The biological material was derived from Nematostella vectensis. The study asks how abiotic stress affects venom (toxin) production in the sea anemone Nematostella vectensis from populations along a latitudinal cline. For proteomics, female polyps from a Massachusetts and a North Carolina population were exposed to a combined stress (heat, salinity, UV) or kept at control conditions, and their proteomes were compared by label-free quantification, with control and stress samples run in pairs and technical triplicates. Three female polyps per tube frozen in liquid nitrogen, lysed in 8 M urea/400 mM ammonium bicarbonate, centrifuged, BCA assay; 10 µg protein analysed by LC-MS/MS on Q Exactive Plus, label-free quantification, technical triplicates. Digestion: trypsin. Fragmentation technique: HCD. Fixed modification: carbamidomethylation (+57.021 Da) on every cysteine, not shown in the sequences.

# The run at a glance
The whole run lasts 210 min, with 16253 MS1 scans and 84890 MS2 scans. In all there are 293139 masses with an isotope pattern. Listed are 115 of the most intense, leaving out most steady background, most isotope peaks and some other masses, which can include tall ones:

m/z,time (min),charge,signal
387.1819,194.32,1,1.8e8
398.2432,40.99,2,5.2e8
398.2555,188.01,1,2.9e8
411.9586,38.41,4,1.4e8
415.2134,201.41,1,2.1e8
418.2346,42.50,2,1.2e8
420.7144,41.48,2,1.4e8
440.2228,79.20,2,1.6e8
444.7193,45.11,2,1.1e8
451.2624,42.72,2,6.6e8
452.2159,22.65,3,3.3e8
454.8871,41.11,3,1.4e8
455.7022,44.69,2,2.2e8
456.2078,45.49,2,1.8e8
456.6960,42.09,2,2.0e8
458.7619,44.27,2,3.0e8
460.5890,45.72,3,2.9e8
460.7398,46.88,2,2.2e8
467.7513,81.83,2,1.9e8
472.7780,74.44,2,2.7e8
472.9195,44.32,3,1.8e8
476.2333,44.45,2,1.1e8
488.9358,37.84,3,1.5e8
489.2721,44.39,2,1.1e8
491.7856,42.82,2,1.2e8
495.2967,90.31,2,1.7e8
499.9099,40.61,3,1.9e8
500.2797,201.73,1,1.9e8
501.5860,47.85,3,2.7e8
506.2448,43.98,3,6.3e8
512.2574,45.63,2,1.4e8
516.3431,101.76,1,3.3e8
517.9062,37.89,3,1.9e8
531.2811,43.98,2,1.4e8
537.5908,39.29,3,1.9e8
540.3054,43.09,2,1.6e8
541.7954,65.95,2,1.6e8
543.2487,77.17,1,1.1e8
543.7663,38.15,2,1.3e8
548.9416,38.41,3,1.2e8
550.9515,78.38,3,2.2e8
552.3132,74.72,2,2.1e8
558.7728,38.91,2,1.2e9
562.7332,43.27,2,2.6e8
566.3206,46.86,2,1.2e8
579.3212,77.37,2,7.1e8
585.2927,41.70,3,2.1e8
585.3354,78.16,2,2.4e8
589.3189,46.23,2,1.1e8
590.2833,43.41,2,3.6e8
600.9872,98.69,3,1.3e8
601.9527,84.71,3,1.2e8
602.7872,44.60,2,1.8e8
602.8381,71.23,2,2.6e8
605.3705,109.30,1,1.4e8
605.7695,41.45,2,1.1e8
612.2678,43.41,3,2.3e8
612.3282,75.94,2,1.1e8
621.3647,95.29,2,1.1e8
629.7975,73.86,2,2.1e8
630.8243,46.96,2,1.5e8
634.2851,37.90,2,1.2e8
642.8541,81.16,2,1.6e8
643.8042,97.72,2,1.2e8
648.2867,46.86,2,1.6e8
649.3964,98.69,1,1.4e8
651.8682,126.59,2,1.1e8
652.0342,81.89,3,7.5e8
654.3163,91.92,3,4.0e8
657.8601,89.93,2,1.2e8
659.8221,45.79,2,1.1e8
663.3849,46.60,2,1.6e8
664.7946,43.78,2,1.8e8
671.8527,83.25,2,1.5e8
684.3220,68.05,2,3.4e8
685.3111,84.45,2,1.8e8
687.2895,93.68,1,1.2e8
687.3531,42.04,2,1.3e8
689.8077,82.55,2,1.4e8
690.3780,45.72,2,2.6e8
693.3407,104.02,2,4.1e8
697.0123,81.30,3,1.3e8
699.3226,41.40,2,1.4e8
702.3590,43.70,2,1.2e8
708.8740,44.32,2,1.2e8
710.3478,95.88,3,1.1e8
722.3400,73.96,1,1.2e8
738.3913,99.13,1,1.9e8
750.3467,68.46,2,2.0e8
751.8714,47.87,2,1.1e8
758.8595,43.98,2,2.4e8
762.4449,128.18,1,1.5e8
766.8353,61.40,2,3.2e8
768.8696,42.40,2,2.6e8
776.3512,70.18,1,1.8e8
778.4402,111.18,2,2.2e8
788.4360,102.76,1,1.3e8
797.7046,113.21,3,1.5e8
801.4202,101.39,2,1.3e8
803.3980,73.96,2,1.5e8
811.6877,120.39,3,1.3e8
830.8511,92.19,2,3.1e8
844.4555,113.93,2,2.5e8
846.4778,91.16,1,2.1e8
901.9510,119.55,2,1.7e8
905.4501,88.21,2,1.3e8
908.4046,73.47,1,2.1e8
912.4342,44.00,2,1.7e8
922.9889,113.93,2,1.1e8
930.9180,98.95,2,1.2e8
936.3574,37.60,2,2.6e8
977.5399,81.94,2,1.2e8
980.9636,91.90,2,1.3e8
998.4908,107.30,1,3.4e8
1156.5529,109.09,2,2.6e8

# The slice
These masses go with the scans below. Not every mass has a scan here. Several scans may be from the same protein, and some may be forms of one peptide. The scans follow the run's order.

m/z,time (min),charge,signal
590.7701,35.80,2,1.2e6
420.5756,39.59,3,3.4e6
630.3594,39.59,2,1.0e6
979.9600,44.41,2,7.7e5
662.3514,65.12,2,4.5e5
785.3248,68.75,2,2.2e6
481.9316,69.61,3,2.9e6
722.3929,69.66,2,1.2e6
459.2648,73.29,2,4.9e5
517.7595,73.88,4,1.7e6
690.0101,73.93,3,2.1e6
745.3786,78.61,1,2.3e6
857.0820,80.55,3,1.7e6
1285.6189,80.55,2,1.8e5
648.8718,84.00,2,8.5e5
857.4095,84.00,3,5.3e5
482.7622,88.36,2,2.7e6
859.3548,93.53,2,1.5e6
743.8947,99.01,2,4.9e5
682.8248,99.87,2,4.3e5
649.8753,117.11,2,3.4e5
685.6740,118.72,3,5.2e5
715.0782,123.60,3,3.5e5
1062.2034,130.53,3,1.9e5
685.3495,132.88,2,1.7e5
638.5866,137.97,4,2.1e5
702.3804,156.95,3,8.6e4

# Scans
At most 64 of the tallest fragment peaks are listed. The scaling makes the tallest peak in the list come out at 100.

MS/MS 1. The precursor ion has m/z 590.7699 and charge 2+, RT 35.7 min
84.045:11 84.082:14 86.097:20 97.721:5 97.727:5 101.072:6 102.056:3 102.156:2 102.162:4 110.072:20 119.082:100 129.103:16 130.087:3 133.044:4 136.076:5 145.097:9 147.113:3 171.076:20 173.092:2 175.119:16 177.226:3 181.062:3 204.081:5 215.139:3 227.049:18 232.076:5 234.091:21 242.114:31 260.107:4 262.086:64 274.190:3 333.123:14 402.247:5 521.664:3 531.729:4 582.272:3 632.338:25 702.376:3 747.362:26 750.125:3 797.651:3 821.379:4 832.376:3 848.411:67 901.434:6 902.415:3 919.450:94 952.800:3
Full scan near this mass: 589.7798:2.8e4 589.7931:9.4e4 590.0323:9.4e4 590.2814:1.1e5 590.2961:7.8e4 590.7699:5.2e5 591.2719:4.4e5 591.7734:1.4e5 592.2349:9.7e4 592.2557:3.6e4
Assignment: TCATDTENIR 99%
Protein: Guanine nucleotide-binding protein subunit alpha (NEMVEDRAFT_v1g242737, A7S470)
Peak annotations: 919.450 (y8), 848.411 (y7), 262.086 (b2), 747.362 (y6), 632.338 (y5), 234.091 (a2), 86.097 (immonium L/I), 175.119 (y1), 333.123 (b3), 84.045 (immonium E-H2O), 145.097 (internal-AT-CO), 901.434 (y8-H2O), 232.076 (internal-CA), 402.247 (y3), 204.081 (internal-CA-CO), 133.044 (immonium C(cam)), 531.729 (y9-NH3++), 902.415 (y8-NH3), 102.056 (immonium E), 173.092 (internal-AT)

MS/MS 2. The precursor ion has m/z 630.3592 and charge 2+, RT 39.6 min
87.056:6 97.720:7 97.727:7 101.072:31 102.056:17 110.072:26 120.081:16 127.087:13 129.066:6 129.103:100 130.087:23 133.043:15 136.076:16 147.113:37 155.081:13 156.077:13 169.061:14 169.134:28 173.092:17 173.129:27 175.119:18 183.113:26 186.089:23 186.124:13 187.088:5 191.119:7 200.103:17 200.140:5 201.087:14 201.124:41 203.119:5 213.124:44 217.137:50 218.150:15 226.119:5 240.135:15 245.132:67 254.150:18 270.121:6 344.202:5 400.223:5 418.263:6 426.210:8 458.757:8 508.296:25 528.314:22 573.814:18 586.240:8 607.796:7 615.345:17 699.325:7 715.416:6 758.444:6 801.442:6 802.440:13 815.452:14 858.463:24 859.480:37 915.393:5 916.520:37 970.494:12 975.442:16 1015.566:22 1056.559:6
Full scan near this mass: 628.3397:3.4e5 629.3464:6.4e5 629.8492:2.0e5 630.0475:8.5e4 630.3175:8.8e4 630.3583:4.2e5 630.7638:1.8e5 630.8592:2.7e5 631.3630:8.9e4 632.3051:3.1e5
Assignment: IMVTGKPDTVAK 99%
Protein: K Homology domain-containing protein (NEMVEDRAFT_v1g211503, A7SFJ6)
Peak annotations: 129.103 (y1-H2O), 245.132 (b2), 217.137 (a2), 201.124 (y2-NH3), 916.520 (y9), 147.113 (y1), 508.296 (y10++), 130.087 (y1-NH3), 1015.566 (y10), 573.814 (y11++), 218.150 (y2), 815.452 (y8), 458.757 (y9++), 418.263 (y4), 758.444 (y7), 200.140 (y2-H2O), 344.202 (b3)

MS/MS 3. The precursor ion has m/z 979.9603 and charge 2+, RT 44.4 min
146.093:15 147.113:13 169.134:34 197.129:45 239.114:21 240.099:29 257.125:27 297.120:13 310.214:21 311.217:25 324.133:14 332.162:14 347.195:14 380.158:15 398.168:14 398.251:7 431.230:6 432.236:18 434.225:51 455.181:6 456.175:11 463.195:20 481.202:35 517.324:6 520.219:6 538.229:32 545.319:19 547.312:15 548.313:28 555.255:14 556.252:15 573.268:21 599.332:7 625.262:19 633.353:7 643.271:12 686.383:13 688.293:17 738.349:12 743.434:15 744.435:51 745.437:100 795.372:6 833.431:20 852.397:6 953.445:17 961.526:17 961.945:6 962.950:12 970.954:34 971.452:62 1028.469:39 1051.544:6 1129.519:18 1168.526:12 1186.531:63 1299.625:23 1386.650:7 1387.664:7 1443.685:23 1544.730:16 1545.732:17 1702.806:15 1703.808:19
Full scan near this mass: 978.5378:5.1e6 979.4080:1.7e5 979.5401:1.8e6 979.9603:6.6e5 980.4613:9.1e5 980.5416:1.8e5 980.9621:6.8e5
Assignment: unidentified

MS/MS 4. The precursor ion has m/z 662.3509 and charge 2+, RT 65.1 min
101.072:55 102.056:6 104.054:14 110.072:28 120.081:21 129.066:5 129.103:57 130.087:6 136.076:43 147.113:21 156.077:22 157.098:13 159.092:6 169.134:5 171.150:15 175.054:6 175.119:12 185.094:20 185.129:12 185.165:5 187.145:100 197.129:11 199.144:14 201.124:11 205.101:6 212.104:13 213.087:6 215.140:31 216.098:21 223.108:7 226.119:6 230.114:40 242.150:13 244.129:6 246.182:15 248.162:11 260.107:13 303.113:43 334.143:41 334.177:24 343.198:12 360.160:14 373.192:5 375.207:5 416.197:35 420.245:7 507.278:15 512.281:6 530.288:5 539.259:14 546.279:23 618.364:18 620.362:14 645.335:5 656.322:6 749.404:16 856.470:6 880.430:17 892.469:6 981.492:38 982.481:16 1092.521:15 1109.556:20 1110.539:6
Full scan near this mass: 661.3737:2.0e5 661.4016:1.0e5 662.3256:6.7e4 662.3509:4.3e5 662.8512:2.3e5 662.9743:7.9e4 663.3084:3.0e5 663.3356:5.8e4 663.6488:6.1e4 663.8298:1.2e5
Assignment: TLQTMELSTATK 99%
Protein: K Homology domain-containing protein (NEMVEDRAFT_v1g211503, A7SFJ6)
Peak annotations: 187.145 (a2), 129.103 (y1-H2O), 101.072 (immonium Q), 981.492 (y9), 215.140 (b2), 546.279 (y10-H2O++), 147.113 (y1), 1109.556 (y10), 749.404 (y7), 1092.521 (y10-NH3), 507.278 (y5), 620.362 (y6), 104.054 (immonium M), 343.198 (b3), 248.162 (y2), 197.129 (b2-H2O), 420.245 (y4), 102.056 (immonium E), 130.087 (y1-NH3), 375.207 (y7++)

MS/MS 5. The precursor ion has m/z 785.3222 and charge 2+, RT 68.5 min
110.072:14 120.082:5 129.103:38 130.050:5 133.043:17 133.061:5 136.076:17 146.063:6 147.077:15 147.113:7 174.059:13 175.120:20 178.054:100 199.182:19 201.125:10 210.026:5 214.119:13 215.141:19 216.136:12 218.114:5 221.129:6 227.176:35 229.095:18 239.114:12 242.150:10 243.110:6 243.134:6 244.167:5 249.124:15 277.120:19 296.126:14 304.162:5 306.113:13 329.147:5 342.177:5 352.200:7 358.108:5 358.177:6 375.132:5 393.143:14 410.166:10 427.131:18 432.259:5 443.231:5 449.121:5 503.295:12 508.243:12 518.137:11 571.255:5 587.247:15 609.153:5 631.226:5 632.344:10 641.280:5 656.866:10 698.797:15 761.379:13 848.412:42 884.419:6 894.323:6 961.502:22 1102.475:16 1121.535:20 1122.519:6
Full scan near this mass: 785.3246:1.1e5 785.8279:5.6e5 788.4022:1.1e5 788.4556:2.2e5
Assignment: [Acetyl]-MDCCLSEEAKER 90%
Protein: Guanine nucleotide-binding protein subunit alpha (NEMVEDRAFT_v1g242737, A7S470)
Peak annotations: 848.412 (y7), 961.502 (y8), 1121.535 (y9), 175.120 (y1), 133.043 (immonium C(cam)), 698.797 (y11++), 174.059 (b1), 761.379 (y6), 503.295 (y4), 632.344 (y5), 146.063 (a1), 449.121 (b3), 432.259 (y3), 304.162 (y2), 641.280 (y10++), 609.153 (b4)

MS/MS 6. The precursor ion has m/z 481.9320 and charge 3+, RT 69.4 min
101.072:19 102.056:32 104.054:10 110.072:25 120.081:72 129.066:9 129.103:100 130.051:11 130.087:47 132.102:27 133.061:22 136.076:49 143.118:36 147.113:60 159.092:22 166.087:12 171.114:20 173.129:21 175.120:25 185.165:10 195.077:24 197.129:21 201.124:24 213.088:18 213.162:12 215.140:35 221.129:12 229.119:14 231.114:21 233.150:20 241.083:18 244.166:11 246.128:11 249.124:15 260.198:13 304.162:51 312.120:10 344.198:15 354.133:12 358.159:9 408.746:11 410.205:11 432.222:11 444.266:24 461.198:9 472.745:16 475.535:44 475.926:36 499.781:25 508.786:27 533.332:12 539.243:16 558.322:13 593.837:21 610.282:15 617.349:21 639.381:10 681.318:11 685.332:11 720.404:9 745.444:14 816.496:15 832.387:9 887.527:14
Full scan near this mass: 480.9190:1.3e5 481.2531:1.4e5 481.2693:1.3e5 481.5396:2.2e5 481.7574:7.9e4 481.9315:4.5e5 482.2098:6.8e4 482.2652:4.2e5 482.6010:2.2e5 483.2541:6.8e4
Assignment: QEAVEAAKDELLK 99%
Protein: K Homology domain-containing protein (NEMVEDRAFT_v1g211503, A7SFJ6)
Peak annotations: 129.103 (y1-H2O), 147.113 (y1), 130.087 (y1-NH3), 475.926 (precursor-H2O+++), 102.056 (immonium E), 508.786 (y9++), 499.781 (y9-H2O++), 444.266 (y8++), 617.349 (y5), 593.837 (y11++), 101.072 (a1), 241.083 (b2-NH3), 539.243 (b5-H2O), 816.496 (y7), 610.282 (b6-H2O), 745.444 (y6), 887.527 (y8), 260.198 (y2), 558.322 (y10++), 410.205 (b4-H2O), 408.746 (y7++), 681.318 (b7-H2O), 312.120 (b3-NH3), 358.159 (internal-DEL)

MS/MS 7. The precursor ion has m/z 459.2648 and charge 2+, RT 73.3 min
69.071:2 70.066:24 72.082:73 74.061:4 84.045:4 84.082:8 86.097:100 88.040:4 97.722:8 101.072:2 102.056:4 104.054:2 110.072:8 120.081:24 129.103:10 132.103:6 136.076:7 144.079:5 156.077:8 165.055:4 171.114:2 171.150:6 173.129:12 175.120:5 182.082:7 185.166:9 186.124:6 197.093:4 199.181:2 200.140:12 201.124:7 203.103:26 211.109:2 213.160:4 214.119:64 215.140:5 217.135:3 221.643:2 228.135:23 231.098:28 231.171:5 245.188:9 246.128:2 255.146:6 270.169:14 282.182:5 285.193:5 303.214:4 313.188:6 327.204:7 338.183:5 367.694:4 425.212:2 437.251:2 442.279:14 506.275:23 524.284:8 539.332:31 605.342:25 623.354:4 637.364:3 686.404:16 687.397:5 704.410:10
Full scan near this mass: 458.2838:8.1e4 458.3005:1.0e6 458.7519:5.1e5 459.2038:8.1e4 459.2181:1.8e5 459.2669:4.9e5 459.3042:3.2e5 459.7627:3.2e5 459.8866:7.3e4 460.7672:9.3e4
Assignment: GGVVVSFPR 95%
Protein: K Homology domain-containing protein (NEMVEDRAFT_v1g211503, A7SFJ6)
Peak annotations: 72.082 (immonium V), 214.119 (b3), 605.342 (y5), 70.066 (immonium P), 120.081 (immonium F), 506.275 (y4), 686.404 (y6-H2O), 704.410 (y6), 313.188 (b4), 186.124 (a3), 255.146 (y2-NH3), 175.120 (y1), 285.193 (a4)

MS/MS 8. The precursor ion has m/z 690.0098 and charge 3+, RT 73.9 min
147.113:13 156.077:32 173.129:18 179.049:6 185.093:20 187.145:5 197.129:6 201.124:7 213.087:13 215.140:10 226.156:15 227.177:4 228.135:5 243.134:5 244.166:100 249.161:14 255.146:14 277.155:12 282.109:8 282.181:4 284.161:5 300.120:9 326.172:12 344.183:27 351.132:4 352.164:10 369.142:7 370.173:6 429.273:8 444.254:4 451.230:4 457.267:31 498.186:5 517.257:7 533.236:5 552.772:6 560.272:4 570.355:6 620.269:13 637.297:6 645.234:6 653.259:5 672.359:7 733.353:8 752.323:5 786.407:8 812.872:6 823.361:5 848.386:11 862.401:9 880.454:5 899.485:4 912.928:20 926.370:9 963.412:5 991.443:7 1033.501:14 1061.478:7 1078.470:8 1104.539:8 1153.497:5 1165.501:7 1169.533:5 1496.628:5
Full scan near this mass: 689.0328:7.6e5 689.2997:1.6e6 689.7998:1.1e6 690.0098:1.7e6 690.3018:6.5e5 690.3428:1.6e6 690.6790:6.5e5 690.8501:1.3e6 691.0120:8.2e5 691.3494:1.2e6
Assignment: SIKDLDNICEGEVHVDPK 90%
Protein: K Homology domain-containing protein (NEMVEDRAFT_v1g211503, A7SFJ6)
Peak annotations: 244.166 (y2), 912.928 (b16++), 173.129 (a2), 226.156 (y2-H2O), 147.113 (y1), 352.164 (internal-HVD), 786.407 (b7), 201.124 (b2), 672.359 (b6), 880.454 (y8), 1169.533 (y10), 899.485 (b8), 451.230 (internal-VHVD)

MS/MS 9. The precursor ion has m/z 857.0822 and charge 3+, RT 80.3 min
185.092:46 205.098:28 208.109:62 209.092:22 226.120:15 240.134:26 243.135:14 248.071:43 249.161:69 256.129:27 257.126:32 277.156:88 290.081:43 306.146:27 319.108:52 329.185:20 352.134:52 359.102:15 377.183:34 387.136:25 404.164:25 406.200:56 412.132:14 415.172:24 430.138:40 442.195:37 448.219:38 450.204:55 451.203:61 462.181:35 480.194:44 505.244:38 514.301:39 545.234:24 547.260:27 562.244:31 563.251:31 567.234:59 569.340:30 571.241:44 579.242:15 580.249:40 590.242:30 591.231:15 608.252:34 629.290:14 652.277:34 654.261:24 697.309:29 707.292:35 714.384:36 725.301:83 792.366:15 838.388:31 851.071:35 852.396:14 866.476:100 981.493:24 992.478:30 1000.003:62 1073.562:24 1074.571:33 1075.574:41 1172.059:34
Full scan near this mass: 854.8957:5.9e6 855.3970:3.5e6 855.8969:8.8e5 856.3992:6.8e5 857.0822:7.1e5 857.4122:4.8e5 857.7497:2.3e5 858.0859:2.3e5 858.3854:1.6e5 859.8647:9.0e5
Assignment: SPAGEEPVVNGDGEHLDPEAPISPR 90%
Protein: K Homology domain-containing protein (NEMVEDRAFT_v1g211503, A7SFJ6)
Peak annotations: 866.476 (y8), 1000.003 (y19++), 185.092 (b2), 571.241 (b6), 442.195 (b5), 851.071 (precursor-H2O+++), 569.340 (y5), 256.129 (b3), 981.493 (y9), 852.396 (y16++)

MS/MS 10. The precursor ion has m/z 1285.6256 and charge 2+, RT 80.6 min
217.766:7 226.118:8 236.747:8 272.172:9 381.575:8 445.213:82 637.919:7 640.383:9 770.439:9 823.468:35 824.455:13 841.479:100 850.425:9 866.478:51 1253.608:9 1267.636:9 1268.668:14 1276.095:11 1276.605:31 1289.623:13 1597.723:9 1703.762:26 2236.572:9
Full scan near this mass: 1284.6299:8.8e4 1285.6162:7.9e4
Assignment: SPAGEEPVVNGDGEHLDPEAPISPR with an M+1 precursor 60%
Protein: K Homology domain-containing protein (NEMVEDRAFT_v1g211503, A7SFJ6), if the peptide is right
Peak annotations: 866.478 (y8), 1276.605 (precursor-NH3++), 1703.762 (b17), 1276.095 (precursor-H2O++), 640.383 (y6), 272.172 (y2), 226.118 (internal-PAG)

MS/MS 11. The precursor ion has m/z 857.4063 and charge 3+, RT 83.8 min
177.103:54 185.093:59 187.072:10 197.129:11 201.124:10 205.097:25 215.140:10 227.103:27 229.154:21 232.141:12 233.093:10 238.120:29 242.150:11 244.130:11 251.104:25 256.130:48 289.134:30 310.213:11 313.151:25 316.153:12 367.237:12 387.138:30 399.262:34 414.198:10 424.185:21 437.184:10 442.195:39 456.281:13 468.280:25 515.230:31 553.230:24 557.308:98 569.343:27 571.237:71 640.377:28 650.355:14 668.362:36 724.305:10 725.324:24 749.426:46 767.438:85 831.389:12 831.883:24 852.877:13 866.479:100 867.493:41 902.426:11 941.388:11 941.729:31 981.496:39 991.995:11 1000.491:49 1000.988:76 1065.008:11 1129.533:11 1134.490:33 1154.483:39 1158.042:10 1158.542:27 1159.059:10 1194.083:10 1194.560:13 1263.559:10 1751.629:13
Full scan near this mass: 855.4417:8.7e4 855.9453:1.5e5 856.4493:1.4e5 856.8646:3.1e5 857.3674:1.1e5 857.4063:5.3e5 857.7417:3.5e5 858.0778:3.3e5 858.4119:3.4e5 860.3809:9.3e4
Relative to scan 9, the neutral mass is about 0.97 Da heavier. The peaks in common include that scan's b2, b3, b5, b6, y5, y8 and y9. Shifted by that mass, divided by the ion's charge: that scan's y19++ to 1000.491.
Assignment: SPAGEEPVVN[Deamidated]GDGEHLDPEAPISPR 75%
Protein: K Homology domain-containing protein (NEMVEDRAFT_v1g211503, A7SFJ6), if the peptide is right
Peak annotations: 866.479 (y8), 1000.988 (y19++ isotope), 571.237 (b6), 185.093 (b2), 1000.491 (y19++), 256.130 (b3), 981.496 (y9), 442.195 (b5), 238.120 (b3-H2O), 640.377 (y6), 569.343 (y5), 313.151 (b4), 553.230 (b6-H2O), 424.185 (b5-H2O), 852.877 (b17++), 1129.533 (y21++), 1065.008 (y20++), 991.995 (y19-NH3++), 902.426 (y17++), 414.198 (a5), 1158.042 (y22++)

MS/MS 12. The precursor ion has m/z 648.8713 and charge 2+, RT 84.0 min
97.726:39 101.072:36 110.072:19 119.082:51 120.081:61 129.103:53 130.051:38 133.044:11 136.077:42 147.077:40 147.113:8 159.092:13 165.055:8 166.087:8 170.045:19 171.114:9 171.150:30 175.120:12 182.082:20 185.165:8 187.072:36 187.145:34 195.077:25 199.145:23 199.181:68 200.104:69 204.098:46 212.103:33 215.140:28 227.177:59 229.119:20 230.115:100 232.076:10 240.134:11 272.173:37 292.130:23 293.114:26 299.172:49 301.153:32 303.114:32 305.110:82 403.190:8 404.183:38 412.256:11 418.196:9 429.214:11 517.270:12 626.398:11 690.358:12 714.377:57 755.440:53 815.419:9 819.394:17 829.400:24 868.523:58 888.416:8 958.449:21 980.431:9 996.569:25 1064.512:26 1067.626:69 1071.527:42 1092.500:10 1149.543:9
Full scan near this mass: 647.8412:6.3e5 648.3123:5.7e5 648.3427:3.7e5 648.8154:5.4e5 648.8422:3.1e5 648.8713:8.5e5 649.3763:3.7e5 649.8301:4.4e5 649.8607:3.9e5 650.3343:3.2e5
Assignment: TQAQIEIQIPR 99%
Protein: K Homology domain-containing protein (NEMVEDRAFT_v1g211503, A7SFJ6)
Peak annotations: 230.115 (b2), 1067.626 (y9), 868.523 (y7), 755.440 (y6), 272.173 (y2), 101.072 (immonium Q), 212.103 (b2-H2O), 301.153 (b3), 996.569 (y8), 175.120 (y1), 429.214 (b4), 626.398 (y5)

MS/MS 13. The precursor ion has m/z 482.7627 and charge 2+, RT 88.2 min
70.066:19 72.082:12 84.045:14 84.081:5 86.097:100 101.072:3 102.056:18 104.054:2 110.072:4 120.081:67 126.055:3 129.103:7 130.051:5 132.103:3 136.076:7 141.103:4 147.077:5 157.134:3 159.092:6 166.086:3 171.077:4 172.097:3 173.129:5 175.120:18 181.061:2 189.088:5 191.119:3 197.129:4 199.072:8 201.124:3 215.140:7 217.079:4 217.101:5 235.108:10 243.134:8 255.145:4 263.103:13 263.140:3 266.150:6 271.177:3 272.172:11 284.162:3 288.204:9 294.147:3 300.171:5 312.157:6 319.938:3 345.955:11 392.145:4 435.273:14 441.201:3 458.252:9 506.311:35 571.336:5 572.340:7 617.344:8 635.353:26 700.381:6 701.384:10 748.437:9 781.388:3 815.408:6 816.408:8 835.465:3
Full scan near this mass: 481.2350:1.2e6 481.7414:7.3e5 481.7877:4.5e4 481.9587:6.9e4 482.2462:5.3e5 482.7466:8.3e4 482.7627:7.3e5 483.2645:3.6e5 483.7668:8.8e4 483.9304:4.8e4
Assignment: ESLEAFIR 99%
Protein: K Homology domain-containing protein (NEMVEDRAFT_v1g211503, A7SFJ6)
Peak annotations: 86.097 (immonium L/I), 120.081 (immonium F), 506.311 (y4), 635.353 (y5), 175.120 (y1), 102.056 (a1), 84.045 (immonium E-H2O), 435.273 (y3), 748.437 (y6), 288.204 (y2), 199.072 (b2-H2O), 617.344 (y5-H2O), 243.134 (internal-LE), 215.140 (internal-LE-CO), 312.157 (b3-H2O), 189.088 (a2), 173.129 (internal-SL-CO), 201.124 (internal-SL), 441.201 (b4-H2O), 271.177 (y2-NH3), 835.465 (y7)

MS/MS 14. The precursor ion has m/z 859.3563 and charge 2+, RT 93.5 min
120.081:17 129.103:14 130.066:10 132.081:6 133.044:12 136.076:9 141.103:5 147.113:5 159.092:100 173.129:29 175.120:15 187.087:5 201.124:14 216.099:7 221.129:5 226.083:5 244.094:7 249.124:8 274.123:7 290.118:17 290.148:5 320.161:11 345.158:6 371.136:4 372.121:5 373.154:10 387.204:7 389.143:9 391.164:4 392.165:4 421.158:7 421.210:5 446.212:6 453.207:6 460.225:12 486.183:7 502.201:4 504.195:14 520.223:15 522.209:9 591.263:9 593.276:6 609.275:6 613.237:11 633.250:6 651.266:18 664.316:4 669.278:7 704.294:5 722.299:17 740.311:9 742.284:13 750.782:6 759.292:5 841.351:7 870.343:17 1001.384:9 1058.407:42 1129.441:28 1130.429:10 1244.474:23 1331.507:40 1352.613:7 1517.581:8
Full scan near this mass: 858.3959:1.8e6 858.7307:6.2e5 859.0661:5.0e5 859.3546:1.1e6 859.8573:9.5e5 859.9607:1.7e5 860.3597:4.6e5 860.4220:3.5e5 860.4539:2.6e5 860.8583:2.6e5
Assignment: SLWSDAGMQECYDR 99%
Protein: Guanine nucleotide-binding protein subunit alpha (NEMVEDRAFT_v1g242737, A7S470)
Peak annotations: 159.092 (immonium W), 1058.407 (y8), 1331.507 (y11), 173.129 (a2), 1129.441 (y9), 1244.474 (y10), 870.343 (y6), 175.120 (y1), 201.124 (b2), 742.284 (y5), 133.044 (immonium C(cam)), 613.237 (y4), 1001.384 (y7), 136.076 (immonium Y), 1517.581 (y12), 387.204 (b3), 244.094 (internal-DAG), 750.782 (y12-NH3++), 453.207 (y3), 759.292 (y12++), 290.148 (y2)

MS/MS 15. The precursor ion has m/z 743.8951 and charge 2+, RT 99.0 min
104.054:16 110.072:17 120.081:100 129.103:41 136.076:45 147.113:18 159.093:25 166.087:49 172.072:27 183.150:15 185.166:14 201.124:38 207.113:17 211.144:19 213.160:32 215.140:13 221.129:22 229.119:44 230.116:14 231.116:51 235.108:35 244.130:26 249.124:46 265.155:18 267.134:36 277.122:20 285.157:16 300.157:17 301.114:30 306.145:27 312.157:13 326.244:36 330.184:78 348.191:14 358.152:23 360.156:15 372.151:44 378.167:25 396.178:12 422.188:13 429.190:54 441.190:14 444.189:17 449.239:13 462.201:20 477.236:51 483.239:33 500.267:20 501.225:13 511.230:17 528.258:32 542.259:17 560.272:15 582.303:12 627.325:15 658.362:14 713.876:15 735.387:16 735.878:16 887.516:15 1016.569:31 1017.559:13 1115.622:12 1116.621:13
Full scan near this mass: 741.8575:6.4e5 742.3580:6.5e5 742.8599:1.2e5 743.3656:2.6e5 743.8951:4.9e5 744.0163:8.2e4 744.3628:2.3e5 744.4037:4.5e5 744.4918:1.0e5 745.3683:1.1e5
Assignment: [Carbamyl]-QEAVEAAKDELLK 40%
Protein: K Homology domain-containing protein (NEMVEDRAFT_v1g211503, A7SFJ6), if the peptide is right
Peak annotations: 372.151 (b3), 129.103 (y1-H2O), 1016.569 (y9), 301.114 (b2), 172.072 (b1), 500.267 (y9-NH3++), 147.113 (y1), 735.387 (precursor-NH3++), 887.516 (y8), 658.362 (y12++), 1116.621 (y10 isotope), 1115.622 (y10)

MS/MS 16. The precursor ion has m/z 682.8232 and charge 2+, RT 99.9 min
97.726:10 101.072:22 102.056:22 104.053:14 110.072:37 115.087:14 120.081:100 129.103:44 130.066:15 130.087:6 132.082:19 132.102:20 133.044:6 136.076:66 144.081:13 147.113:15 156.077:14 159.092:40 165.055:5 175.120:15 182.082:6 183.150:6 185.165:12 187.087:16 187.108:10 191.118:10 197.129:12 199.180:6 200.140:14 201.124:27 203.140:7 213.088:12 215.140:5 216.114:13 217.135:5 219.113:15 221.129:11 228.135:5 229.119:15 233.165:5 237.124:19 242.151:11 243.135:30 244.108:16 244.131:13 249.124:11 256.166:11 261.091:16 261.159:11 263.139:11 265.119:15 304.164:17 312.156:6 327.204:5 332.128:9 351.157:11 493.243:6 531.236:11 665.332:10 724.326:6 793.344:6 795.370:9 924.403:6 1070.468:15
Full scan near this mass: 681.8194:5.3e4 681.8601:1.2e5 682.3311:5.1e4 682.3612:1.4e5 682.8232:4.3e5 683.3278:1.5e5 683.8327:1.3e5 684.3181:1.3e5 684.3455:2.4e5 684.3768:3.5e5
Assignment: no peptide assigned

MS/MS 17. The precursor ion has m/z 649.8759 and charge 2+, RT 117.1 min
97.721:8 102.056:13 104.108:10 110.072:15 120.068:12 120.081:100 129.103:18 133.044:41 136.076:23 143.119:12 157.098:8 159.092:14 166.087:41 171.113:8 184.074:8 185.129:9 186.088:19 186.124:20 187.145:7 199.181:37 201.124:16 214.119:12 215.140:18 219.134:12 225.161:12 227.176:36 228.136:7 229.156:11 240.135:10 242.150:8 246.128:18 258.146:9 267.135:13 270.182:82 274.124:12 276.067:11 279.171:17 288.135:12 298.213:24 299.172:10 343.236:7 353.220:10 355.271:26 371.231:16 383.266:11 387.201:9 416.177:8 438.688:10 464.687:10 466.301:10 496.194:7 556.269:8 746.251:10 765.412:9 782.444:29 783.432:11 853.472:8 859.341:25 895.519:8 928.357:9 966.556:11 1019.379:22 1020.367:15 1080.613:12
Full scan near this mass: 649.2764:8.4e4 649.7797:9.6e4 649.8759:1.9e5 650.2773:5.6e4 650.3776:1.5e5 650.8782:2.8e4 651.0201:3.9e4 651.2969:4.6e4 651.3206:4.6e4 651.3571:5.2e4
Assignment: ILAIQNELANVT 99%
Protein: K Homology domain-containing protein (NEMVEDRAFT_v1g211503, A7SFJ6)
Peak annotations: 199.181 (a2), 227.176 (b2), 782.444 (b7), 298.213 (b3), 201.124 (y2-H2O), 102.056 (y1-H2O), 219.134 (y2), 120.068 (y1), 1080.613 (b10), 966.556 (b9), 299.172 (internal-LAN), 765.412 (b7-NH3), 895.519 (b8)

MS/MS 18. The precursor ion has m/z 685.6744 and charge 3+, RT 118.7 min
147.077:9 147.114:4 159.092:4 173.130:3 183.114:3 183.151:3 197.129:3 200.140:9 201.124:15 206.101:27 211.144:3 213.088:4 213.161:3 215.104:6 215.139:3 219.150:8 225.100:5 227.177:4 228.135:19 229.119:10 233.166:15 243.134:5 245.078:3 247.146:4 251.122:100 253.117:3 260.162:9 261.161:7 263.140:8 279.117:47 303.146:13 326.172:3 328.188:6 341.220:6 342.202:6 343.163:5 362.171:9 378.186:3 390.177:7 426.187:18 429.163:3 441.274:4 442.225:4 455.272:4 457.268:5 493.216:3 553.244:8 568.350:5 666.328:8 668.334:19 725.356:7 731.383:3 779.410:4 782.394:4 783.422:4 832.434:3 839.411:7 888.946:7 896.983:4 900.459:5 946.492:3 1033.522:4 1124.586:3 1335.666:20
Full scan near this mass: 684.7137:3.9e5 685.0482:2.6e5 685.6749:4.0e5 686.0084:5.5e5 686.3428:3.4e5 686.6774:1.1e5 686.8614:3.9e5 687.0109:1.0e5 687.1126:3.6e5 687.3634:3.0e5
Assignment: MFVDLNPDTDKIIYSHF 99%
Protein: Guanine nucleotide-binding protein subunit alpha (NEMVEDRAFT_v1g242737, A7S470)
Peak annotations: 251.122 (a2), 279.117 (b2), 1335.666 (y11), 228.135 (internal-LN), 668.334 (y11++), 201.124 (internal-DL-CO), 303.146 (y2), 229.119 (internal-DL), 200.140 (internal-LN-CO), 362.171 (internal-FVD), 219.150 (internal-FV-CO), 553.244 (y4), 666.328 (y5), 390.177 (y3), 839.411 (y14++), 888.946 (y15++), 725.356 (y12++), 215.104 (internal-VD), 328.188 (internal-VDL), 343.163 (internal-DLN), 225.100 (internal-SH), 779.410 (y6), 247.146 (internal-FV), 227.177 (internal-II), 213.088 (internal-PD), 378.186 (b3), 493.216 (b4), 429.163 (internal-PDTD)

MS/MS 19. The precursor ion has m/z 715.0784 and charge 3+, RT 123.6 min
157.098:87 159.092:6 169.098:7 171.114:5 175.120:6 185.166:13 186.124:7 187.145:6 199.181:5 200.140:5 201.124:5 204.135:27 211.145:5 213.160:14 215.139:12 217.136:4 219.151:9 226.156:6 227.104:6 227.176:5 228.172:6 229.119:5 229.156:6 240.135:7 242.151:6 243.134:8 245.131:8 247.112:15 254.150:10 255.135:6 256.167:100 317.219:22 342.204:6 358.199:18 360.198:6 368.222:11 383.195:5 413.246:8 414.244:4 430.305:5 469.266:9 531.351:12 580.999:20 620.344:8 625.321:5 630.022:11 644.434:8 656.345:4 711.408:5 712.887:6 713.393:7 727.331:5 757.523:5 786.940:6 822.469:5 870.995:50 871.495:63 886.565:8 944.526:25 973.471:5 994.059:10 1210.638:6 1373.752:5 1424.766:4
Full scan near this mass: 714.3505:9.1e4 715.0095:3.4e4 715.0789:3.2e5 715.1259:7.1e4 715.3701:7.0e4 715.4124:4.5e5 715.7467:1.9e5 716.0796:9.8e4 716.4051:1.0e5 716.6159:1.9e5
Assignment: [Carbamyl]-IVFPAAKDEDKELITIIGK 85%
Protein: K Homology domain-containing protein (NEMVEDRAFT_v1g211503, A7SFJ6)
Peak annotations: 256.167 (b2), 157.098 (b1), 871.495 (y16++ isotope), 870.995 (y16++), 204.135 (y2), 944.526 (y17++), 317.219 (y3), 580.999 (y16+++), 531.351 (y5), 215.139 (internal-IT), 630.022 (y17+++), 994.059 (y18++), 243.134 (internal-EL), 644.434 (y6), 886.565 (y8), 245.131 (internal-FP), 240.135 (internal-PAA), 186.124 (y2-H2O), 169.098 (internal-PA), 228.172 (a2), 786.940 (y14++), 187.145 (internal-IT-CO), 200.140 (internal-AK), 757.523 (y7), 199.181 (internal-LI-CO), 822.469 (y15++), 227.176 (internal-LI), 430.305 (y4), 171.114 (internal-IG), 1373.752 (y12), 217.136 (internal-FP-CO)

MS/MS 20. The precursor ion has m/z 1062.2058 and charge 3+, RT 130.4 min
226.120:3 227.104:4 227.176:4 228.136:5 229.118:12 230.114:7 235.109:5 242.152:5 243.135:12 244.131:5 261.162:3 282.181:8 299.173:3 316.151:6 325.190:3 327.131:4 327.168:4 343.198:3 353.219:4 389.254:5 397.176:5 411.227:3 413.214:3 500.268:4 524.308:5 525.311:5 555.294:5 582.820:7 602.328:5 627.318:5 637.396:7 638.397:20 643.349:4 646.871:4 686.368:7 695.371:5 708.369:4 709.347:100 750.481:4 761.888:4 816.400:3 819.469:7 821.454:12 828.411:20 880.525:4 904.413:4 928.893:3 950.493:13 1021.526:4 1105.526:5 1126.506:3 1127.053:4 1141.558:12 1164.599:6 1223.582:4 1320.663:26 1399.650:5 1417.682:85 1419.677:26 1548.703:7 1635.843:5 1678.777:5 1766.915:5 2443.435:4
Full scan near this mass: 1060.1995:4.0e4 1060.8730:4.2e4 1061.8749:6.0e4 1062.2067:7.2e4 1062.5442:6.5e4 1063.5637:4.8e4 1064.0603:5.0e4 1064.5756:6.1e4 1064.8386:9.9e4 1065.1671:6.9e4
Assignment: GGTIHEILELTGVSVEMPPSDSDSETITLR with an M+1 precursor 90%
Protein: K Homology domain-containing protein (NEMVEDRAFT_v1g211503, A7SFJ6)
Peak annotations: 709.347 (y13++), 1417.682 (y13), 1419.677 (y26-NH3++), 950.493 (b9), 229.118 (internal-VE), 243.135 (internal-EI), 821.454 (b8), 819.469 (y7), 1548.703 (y14), 582.820 (b11++), 316.151 (internal-SVE), 389.254 (y3), 1766.915 (b17), 1635.843 (b16), 244.131 (internal-GVS), 1399.650 (y13-H2O), 695.371 (b14-H2O++), 602.328 (b12-H2O++), 397.176 (internal-PPSD), 227.176 (internal-IL), 708.369 (b7), 1223.582 (y11), 1021.526 (y9), 343.198 (internal-GVSV), 411.227 (b8++), 226.120 (internal-GVS-H2O)

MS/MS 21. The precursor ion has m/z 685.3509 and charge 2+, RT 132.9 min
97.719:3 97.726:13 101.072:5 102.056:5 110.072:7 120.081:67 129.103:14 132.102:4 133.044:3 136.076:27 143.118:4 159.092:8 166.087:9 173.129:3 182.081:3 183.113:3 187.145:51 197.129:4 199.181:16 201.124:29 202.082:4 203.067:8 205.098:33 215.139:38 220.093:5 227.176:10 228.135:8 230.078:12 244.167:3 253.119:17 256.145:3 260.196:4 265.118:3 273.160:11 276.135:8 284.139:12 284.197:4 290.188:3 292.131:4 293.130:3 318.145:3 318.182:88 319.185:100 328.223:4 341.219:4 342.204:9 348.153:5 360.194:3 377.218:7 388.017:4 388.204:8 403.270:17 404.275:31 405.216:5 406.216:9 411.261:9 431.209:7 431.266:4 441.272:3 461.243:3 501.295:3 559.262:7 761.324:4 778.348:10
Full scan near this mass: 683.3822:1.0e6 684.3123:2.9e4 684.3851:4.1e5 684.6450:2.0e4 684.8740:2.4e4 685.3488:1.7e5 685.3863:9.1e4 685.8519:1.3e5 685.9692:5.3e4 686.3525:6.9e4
Assignment: TIITYPWFQNS 65%
Protein: Guanine nucleotide-binding protein subunit alpha (NEMVEDRAFT_v1g242737, A7S470), if the peptide is right
Peak annotations: 120.081 (immonium F), 187.145 (a2), 215.139 (b2), 136.076 (immonium Y), 778.348 (y6), 411.261 (b4-H2O), 159.092 (immonium W), 203.067 (y2-NH3), 431.209 (internal-PWF), 348.153 (y3), 220.093 (y2), 101.072 (immonium Q), 761.324 (y6-NH3), 328.223 (b3), 202.082 (y2-H2O), 197.129 (b2-H2O)

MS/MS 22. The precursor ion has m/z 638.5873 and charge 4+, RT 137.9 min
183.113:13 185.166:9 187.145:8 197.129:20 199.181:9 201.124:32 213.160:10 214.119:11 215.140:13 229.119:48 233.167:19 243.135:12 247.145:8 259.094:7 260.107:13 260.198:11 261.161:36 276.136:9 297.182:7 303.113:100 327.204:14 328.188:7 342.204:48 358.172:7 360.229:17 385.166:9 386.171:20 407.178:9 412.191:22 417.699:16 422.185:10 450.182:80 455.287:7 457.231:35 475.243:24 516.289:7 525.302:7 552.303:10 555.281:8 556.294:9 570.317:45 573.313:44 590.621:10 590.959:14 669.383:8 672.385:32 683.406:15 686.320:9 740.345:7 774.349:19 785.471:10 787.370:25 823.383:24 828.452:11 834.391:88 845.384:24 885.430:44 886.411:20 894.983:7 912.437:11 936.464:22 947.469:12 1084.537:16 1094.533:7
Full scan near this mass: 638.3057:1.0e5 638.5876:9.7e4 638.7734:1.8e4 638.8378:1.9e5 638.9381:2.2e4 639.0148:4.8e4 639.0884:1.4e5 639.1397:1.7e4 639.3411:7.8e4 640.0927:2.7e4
Assignment: IDLLDLVPVTEQMHIPFDYHR 99%
Protein: K Homology domain-containing protein (NEMVEDRAFT_v1g211503, A7SFJ6)
Peak annotations: 834.391 (y6), 342.204 (b3), 229.119 (b2), 570.317 (b5), 885.430 (y14++), 457.231 (y3-H2O), 201.124 (a2), 787.370 (y12++), 475.243 (y3), 1084.537 (y8), 417.699 (y6++), 683.406 (b6), 590.959 (y14+++ isotope), 947.469 (y7), 552.303 (b5-H2O), 590.621 (y14+++), 686.320 (internal-PVTEQM), 555.281 (internal-PVTEQ), 455.287 (b4), 328.188 (internal-DLV)

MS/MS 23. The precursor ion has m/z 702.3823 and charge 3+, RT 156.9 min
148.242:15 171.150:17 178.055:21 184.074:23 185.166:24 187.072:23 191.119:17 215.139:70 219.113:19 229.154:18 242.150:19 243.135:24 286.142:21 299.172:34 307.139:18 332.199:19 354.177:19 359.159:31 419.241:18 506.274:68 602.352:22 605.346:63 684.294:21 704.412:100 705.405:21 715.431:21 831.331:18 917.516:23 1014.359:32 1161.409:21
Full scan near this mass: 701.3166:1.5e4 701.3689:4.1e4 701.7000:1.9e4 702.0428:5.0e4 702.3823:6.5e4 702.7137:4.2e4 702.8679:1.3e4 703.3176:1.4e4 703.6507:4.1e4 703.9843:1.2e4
Assignment: GEVLQEIAAEFGGVVVSFPR with an M+1 precursor 90%
Protein: K Homology domain-containing protein (NEMVEDRAFT_v1g211503, A7SFJ6)
Peak annotations: 704.412 (y6), 506.274 (y4), 605.346 (y5), 187.072 (b2), 917.516 (y9), 286.142 (b3), 419.241 (y3)

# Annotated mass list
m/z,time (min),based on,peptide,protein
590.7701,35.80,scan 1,TCATDTENIR,Guanine nucleotide-binding protein subunit alpha (A7S470)
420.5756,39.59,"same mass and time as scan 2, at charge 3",IMVTGKPDTVAK,K Homology domain-containing protein (A7SFJ6)
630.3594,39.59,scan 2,IMVTGKPDTVAK,K Homology domain-containing protein (A7SFJ6)
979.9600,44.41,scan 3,unassigned,-
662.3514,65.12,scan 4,TLQTMELSTATK,K Homology domain-containing protein (A7SFJ6)
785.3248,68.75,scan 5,[Acetyl]-MDCCLSEEAKER,Guanine nucleotide-binding protein subunit alpha (A7S470)
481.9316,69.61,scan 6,QEAVEAAKDELLK,K Homology domain-containing protein (A7SFJ6)
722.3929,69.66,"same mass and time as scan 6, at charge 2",QEAVEAAKDELLK,K Homology domain-containing protein (A7SFJ6)
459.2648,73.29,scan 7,GGVVVSFPR,K Homology domain-containing protein (A7SFJ6)
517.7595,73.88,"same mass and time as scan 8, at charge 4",SIKDLDNICEGEVHVDPK,K Homology domain-containing protein (A7SFJ6)
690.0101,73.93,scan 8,SIKDLDNICEGEVHVDPK,K Homology domain-containing protein (A7SFJ6)
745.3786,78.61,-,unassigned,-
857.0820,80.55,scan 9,SPAGEEPVVNGDGEHLDPEAPISPR,K Homology domain-containing protein (A7SFJ6)
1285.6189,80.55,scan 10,SPAGEEPVVNGDGEHLDPEAPISPR with an M+1 precursor (uncertain),"K Homology domain-containing protein (A7SFJ6), if the peptide is right"
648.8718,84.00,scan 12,TQAQIEIQIPR,K Homology domain-containing protein (A7SFJ6)
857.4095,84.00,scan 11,SPAGEEPVVN[Deamidated]GDGEHLDPEAPISPR (uncertain),"K Homology domain-containing protein (A7SFJ6), if the peptide is right"
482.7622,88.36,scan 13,ESLEAFIR,K Homology domain-containing protein (A7SFJ6)
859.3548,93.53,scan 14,SLWSDAGMQECYDR,Guanine nucleotide-binding protein subunit alpha (A7S470)
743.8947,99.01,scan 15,[Carbamyl]-QEAVEAAKDELLK (only a guess),"K Homology domain-containing protein (A7SFJ6), if the peptide is right"
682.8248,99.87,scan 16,unassigned,-
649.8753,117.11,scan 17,ILAIQNELANVT,K Homology domain-containing protein (A7SFJ6)
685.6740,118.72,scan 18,MFVDLNPDTDKIIYSHF,Guanine nucleotide-binding protein subunit alpha (A7S470)
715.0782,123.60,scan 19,[Carbamyl]-IVFPAAKDEDKELITIIGK,K Homology domain-containing protein (A7SFJ6)
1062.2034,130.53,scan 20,GGTIHEILELTGVSVEMPPSDSDSETITLR with an M+1 precursor,K Homology domain-containing protein (A7SFJ6)
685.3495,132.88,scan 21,TIITYPWFQNS (uncertain),"Guanine nucleotide-binding protein subunit alpha (A7S470), if the peptide is right"
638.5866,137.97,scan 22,IDLLDLVPVTEQMHIPFDYHR,K Homology domain-containing protein (A7SFJ6)
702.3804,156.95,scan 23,GEVLQEIAAEFGGVVVSFPR with an M+1 precursor,K Homology domain-containing protein (A7SFJ6)

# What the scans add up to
- Scans 1, 5, 14 and 18: 4 peptides of Guanine nucleotide-binding protein subunit alpha (NEMVEDRAFT_v1g242737, A7S470). These scans cover residues 1-12, 128-141 and 306-332 of its 353 residues. Scan 21 may belong here too.
- Scans 2, 4, 6, 7, 8, 9, 12, 13, 17, 19, 20, 22 and 23: 13 peptides of K Homology domain-containing protein (NEMVEDRAFT_v1g211503, A7SFJ6). These scans cover residues 108-119, 130-140, 153-164, 294-323, 401-408, 542-553, 660-709, 719-738, 812-836 and 855-875 of its 1175 residues. Scans 10, 11 and 15 may belong here too.